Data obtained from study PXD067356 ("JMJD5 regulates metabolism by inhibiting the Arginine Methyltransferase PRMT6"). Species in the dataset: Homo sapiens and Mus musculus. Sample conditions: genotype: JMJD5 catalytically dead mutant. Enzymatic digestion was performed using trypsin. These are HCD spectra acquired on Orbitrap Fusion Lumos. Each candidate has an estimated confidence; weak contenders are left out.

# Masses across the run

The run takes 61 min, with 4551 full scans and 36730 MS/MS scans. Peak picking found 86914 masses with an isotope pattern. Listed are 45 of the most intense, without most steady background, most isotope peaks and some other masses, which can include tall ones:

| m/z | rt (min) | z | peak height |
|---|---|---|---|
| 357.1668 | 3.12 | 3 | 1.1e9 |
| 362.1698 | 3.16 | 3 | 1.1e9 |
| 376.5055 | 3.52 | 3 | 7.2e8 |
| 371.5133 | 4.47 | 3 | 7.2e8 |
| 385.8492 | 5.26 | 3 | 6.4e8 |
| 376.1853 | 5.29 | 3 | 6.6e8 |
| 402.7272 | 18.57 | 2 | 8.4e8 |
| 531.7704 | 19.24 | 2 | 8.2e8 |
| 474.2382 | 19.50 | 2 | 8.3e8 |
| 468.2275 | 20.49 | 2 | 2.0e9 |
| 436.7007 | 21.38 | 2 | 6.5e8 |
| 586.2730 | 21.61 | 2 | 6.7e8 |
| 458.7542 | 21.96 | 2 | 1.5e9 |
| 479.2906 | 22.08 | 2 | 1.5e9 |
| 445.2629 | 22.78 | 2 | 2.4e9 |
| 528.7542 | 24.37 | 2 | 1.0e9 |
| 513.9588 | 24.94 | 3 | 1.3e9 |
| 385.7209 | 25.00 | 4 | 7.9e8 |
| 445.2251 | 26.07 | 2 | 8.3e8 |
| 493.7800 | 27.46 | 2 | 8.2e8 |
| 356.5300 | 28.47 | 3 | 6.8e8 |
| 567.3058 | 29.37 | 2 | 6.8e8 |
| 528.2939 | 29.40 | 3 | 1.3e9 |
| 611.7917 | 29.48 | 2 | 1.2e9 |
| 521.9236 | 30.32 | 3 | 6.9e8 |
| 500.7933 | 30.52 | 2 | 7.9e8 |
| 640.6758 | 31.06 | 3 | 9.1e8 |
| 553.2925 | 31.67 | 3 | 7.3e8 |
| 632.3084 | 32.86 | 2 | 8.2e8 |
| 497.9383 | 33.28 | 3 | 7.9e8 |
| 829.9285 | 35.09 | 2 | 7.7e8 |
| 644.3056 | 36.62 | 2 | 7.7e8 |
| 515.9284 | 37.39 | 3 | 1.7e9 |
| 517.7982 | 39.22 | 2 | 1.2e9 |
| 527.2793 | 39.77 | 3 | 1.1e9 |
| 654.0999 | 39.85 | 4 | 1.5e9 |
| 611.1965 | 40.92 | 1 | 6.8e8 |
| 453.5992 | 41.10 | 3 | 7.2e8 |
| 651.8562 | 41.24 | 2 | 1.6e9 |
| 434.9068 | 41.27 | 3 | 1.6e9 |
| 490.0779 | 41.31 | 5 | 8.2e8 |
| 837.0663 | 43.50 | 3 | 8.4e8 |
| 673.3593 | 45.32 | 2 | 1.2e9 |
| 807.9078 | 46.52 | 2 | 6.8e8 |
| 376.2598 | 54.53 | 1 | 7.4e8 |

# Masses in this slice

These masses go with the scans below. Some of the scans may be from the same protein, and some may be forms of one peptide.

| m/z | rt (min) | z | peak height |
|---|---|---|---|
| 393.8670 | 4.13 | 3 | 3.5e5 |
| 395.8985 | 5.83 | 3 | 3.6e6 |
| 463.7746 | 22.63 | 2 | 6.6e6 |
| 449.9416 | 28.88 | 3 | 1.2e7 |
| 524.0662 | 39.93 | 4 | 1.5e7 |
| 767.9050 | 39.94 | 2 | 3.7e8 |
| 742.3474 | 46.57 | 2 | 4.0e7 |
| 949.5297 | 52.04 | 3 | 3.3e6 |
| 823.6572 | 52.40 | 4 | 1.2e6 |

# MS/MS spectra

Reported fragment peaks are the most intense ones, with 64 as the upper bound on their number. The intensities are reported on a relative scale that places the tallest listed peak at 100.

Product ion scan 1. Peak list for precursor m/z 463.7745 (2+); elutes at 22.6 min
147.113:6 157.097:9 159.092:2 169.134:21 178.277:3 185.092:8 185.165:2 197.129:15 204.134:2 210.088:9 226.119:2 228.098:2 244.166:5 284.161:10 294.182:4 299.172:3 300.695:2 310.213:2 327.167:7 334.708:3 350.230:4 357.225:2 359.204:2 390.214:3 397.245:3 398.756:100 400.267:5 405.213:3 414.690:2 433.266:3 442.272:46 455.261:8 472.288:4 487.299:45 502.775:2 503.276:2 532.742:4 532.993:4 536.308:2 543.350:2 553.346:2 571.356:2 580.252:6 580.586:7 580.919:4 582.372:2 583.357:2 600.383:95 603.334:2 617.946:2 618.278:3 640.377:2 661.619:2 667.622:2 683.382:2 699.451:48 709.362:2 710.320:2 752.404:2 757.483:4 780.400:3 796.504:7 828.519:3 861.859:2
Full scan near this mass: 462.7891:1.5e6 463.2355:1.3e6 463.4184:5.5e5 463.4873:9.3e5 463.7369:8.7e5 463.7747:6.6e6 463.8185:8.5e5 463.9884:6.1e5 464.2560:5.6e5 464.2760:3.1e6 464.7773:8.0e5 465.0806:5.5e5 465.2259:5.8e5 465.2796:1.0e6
Sequence: [Carbamyl]-SPVISRPK, probability 90%
Peak labels: y1 at 147.113; int PV-CO at 169.134; int PV at 197.129; b2-H2O at 210.088; b2 at 228.098; y2 at 244.166; a3 at 299.172; y5++ at 300.695; int PVI at 310.213; b3 at 327.167; y6++ at 350.230; int ISR at 357.225; int PVIS at 397.245; y7++ at 398.756; y3 at 400.267; prec-NH3++ at 455.261; y4 at 487.299; int PVISR at 553.346; y5-H2O at 582.372; y5-NH3 at 583.357; y5 at 600.383; b6 at 683.382; y6 at 699.451; y7 at 796.504

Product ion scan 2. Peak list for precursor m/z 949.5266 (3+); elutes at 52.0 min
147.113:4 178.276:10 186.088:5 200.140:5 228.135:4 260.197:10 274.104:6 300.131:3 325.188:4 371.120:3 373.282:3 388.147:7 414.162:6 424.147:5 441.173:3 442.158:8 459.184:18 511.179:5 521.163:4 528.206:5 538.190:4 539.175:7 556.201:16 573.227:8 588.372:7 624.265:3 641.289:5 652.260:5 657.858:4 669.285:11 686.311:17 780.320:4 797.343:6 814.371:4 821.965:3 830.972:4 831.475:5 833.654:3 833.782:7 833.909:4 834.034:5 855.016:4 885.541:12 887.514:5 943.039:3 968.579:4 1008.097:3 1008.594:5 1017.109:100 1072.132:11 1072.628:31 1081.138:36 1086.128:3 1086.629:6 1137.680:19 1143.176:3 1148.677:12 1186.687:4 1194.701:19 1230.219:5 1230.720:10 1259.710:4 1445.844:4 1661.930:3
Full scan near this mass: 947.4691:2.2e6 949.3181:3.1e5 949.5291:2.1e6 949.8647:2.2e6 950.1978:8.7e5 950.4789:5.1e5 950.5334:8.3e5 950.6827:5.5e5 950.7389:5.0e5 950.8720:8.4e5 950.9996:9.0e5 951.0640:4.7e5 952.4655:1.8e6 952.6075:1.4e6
Sequence: SGENANIQPNIQLILRAEPTVTNILK, probability 99%
Peak labels: y1 at 147.113; int NA at 186.088; int NI-CO at 200.140; int NI at 228.135; y2 at 260.197; b3 at 274.104; int NAN at 300.131; int PNI at 325.188; b4-NH3 at 371.120; y3 at 373.282; b4 at 388.147; b5-H2O at 441.173; b5-NH3 at 442.158; b5 at 459.184; b6-NH3 at 556.201; b6 at 573.227; y5 at 588.372; b7-NH3 at 669.285; b7 at 686.311; b8-NH3 at 797.343; b8 at 814.371; y15++ at 855.016; y8 at 885.541; y17++ at 968.579; y18-H2O++ at 1008.097; y18-NH3++ at 1008.594; y18++ at 1017.109; y19-H2O++ at 1072.132; y19-NH3++ at 1072.628; y19++ at 1081.138; y20++ at 1137.680; y21++ at 1194.701; y22++ at 1230.219; y22++ M+1 at 1230.720

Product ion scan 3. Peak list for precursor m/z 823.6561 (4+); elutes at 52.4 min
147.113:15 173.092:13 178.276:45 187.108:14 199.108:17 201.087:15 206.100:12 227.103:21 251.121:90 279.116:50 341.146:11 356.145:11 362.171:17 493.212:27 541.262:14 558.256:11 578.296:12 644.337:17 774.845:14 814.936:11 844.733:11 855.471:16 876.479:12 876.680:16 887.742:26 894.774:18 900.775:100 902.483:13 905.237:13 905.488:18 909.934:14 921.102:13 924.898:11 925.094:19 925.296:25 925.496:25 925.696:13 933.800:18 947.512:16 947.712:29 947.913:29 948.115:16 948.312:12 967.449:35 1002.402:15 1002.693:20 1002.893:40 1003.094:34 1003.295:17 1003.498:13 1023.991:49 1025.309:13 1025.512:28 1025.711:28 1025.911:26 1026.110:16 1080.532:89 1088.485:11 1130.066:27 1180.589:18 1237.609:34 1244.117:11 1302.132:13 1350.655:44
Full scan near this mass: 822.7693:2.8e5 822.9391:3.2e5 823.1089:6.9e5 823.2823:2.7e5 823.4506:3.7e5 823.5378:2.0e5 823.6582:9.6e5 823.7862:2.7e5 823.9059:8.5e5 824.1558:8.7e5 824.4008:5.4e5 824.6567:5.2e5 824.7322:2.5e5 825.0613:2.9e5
Sequence: MFVDVPENTVILDEMTLRHMVQDC[Carbamidomethyl]TAVK, probability 90%
Peak labels: y1 at 147.113; int TA at 173.092; int PE-CO at 199.108; int PE at 227.103; a2 at 251.121; b2 at 279.116; int PEN at 341.146; int FVD at 362.171; b4 at 493.212; int PENTV at 541.262; y5 at 578.296; y23+++ at 900.775; y15++ at 909.934; y24+++ at 933.800; y16++ at 967.449; y17++ at 1023.991; y18++ at 1080.532; y19++ at 1130.066; y20++ at 1180.589; y21++ at 1237.609; y22++ at 1302.132; y23++ at 1350.655

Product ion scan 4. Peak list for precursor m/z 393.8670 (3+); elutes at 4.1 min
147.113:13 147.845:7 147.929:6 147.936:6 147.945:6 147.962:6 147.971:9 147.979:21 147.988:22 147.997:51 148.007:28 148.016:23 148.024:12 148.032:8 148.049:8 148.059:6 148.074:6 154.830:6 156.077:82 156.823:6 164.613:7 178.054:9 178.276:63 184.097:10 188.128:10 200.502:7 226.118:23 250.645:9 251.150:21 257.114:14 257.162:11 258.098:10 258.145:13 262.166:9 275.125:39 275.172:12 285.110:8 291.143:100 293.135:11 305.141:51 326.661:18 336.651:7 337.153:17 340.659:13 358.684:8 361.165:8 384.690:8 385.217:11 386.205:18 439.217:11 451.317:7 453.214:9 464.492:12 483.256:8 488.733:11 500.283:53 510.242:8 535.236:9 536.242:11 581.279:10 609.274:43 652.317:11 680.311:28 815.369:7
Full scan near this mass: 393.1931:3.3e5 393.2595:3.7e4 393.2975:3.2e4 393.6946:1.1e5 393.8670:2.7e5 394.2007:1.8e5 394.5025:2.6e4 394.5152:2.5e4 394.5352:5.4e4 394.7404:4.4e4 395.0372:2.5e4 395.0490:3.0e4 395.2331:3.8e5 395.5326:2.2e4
Sequence: ADREHAPQQK, probability 90%
Peak labels: y1 at 147.113; y4++ at 250.645; y2-H2O at 257.162; y2-NH3 at 258.145; y2 at 275.172; b5++ at 305.141; b6++ at 340.659; y3-H2O at 385.217; y3-NH3 at 386.205; b8++ at 453.214; y4-NH3 at 483.256; y4 at 500.283; a5 at 581.279; b5 at 609.274; a6 at 652.317; b6 at 680.311

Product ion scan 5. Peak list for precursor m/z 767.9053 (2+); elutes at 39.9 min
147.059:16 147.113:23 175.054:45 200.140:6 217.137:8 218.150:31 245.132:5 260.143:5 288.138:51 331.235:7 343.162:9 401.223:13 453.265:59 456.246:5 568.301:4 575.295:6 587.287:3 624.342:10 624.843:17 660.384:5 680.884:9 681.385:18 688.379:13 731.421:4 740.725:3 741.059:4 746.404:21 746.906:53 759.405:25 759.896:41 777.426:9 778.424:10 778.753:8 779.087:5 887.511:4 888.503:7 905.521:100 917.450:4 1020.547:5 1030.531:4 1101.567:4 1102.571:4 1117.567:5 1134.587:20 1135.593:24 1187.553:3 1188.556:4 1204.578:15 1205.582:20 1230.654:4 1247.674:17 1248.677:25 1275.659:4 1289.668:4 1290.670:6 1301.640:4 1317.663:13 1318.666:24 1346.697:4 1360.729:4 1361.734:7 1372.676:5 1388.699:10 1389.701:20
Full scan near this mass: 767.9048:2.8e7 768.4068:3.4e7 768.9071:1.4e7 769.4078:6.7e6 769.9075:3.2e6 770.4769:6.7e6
Sequence: no peptide assigned

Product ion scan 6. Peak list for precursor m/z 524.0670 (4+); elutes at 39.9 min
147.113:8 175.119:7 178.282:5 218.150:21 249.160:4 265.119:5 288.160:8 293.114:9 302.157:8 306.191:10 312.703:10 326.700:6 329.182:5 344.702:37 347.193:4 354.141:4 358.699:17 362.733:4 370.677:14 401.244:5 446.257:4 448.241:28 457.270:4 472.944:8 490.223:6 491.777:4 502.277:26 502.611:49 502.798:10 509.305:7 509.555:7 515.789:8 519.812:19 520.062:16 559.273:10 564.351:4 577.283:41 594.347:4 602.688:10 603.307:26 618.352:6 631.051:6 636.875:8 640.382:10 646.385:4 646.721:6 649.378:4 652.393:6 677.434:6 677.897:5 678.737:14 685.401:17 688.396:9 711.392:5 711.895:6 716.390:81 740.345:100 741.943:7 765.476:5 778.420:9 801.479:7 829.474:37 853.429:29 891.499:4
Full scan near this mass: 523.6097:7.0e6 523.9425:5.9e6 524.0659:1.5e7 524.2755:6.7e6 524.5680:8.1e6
Sequence: RANIRLPPEVNRILYIR, probability 99%
Peak labels: y1 at 175.119; b5++ at 306.191; b6++ at 362.733; y11+++ at 457.270; b12+++ at 472.944; b9-NH3++ at 515.789; prec-NH3++++ at 519.812; prec-NH3++++ M+1 at 520.062; y4 at 564.351; b5-NH3 at 594.347; b15+++ at 602.688; y10++ at 636.875; b16+++ at 640.382; y16+++ at 646.385; y16+++ M+1 at 646.721; y5 at 677.434; y11++ at 685.401; y12++ at 741.943

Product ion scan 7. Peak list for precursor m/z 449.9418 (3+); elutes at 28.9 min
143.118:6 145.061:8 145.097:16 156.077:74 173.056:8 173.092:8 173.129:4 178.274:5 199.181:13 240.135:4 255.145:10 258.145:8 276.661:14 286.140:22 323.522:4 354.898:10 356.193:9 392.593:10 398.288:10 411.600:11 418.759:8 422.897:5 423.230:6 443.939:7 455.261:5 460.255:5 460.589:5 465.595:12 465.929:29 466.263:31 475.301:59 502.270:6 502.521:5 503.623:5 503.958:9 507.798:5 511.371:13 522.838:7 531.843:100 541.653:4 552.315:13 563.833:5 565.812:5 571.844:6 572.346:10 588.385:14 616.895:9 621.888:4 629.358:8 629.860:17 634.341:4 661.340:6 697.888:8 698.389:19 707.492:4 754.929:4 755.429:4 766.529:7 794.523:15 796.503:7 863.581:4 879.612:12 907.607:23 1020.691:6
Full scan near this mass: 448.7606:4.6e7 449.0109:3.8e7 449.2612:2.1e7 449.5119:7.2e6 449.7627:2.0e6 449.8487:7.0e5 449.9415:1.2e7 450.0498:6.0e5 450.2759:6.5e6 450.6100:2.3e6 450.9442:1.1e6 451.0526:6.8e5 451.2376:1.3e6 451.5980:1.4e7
Sequence: DGLIIRKPVTVH, probability 99%
Peak labels: a2 at 145.061; y1 at 156.077; b2 at 173.056; y2 at 255.145; a3 at 258.145; y5++ at 276.661; b3 at 286.140; y9+++ at 354.898; y3 at 356.193; y10+++ at 392.593; int IRK at 398.288; y11+++ at 411.600; y7++ at 418.759; prec-H2O+++ at 443.939; y4 at 455.261; y8++ at 475.301; int IIRK at 511.371; y9-H2O++ at 522.838; y9++ at 531.843; y5 at 552.315; y10++ at 588.385; y11++ at 616.895; b7 at 796.503

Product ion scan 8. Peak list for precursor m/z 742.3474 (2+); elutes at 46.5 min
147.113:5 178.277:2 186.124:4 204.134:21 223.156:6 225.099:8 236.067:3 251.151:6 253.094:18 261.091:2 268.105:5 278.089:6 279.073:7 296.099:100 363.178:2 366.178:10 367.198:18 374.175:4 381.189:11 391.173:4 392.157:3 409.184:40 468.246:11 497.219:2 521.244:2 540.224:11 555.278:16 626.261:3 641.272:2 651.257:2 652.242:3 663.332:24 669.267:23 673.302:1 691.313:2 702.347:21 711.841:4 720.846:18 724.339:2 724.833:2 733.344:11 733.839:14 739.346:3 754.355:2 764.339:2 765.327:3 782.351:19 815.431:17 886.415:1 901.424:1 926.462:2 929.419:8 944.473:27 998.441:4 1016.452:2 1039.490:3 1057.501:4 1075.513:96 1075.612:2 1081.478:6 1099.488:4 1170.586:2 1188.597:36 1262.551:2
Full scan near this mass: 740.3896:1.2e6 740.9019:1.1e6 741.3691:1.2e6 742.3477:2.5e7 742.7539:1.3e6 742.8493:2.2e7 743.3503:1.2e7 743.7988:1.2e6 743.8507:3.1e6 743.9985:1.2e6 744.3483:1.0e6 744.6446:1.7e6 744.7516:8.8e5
Sequence: [Carbamyl]-DHIMEIFSTYGK, probability 85%; anything else, probability 15%
Peak labels: y1 at 147.113; y2-H2O at 186.124; y2 at 204.134; int HI-CO at 223.156; int HI at 251.151; int ME at 261.091; a2 at 268.105; b2-H2O at 278.089; b2 at 296.099; y3 at 367.198; int IME at 374.175; a3 at 381.189; b3-H2O at 391.173; b3 at 409.184; y4 at 468.246; int MEIF at 521.244; b4 at 540.224; y5 at 555.278; a5 at 641.272; b5-H2O at 651.257; y11++ at 663.332; b5 at 669.267; y6 at 702.347; prec-H2O++ at 733.344; prec-NH3++ at 733.839; a6 at 754.355; b6-H2O at 764.339; b6 at 782.351; y7 at 815.431; a7 at 901.424; y8-H2O at 926.462; b7 at 929.419; y8 at 944.473; b8-H2O at 998.441; b8 at 1016.452; y9-H2O at 1057.501; y9 at 1075.513; b9-H2O at 1099.488; y10-H2O at 1170.586; y10 at 1188.597; b10-H2O at 1262.551

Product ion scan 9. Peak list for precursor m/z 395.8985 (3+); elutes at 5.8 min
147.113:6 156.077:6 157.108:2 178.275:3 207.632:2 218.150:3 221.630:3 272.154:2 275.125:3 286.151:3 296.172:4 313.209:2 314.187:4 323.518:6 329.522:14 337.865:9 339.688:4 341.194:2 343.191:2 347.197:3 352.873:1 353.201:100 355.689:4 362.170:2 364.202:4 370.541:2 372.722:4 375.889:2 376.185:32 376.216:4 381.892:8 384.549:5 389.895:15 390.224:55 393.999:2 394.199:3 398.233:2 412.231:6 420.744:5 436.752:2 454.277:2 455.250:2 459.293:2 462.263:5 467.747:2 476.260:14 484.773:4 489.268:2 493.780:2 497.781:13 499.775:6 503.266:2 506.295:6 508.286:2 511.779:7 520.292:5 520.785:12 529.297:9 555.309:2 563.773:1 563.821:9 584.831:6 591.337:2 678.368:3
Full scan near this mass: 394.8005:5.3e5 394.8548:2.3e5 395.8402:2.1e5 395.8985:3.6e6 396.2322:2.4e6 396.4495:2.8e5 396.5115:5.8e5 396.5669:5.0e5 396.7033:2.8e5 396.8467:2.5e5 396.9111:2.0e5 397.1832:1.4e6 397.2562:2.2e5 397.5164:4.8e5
Sequence: RREERLQAK, probability 99%
Peak labels: y1 at 147.113; b2++ at 157.108; y2 at 218.150; b3++ at 221.630; b4++ at 286.151; b2 at 313.209; b5-NH3++ at 355.689; b5++ at 364.202; y6++ at 372.722; prec-H2O+++ at 389.895; prec-NH3+++ at 390.224; b6-NH3++ at 412.231; b6++ at 420.744; y4 at 459.293; b7-NH3++ at 476.260; b7++ at 484.773; b8-NH3++ at 511.779; b8++ at 520.292

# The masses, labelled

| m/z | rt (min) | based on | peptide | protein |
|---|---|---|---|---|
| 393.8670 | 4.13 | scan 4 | ADREHAPQQK | MED24 |
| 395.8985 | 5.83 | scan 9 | RREERLQAK | RPL19 |
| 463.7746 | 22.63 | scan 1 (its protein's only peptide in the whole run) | [Carbamyl]-SPVISRPK | Enah (rests on one peptide) |
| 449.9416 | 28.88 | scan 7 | DGLIIRKPVTVH | RPL19 |
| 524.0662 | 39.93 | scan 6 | RANIRLPPEVNRILYIR | SF3B6 |
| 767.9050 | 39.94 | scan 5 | unknown | - |
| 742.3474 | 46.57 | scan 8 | [Carbamyl]-DHIMEIFSTYGK | RNPS1 |
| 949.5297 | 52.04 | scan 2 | SGENANIQPNIQLILRAEPTVTNILK | MED24 |
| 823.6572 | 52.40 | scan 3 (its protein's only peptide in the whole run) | MFVDVPENTVILDEMTLRHMVQDC[Carbamidomethyl]TAVK | CCSER2 (rests on one peptide) |

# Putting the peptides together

- Scans 2 and 4: 2 peptides of Mediator of RNA polymerase II transcription subunit 24 (MED24, O75448). These scans cover residues 387-422 of its 989 residues.
- Scans 7 and 9: 2 peptides of Large ribosomal subunit protein eL19 (RPL19, P84098). These scans cover residues 47-58 and 172-180 of its 196 residues.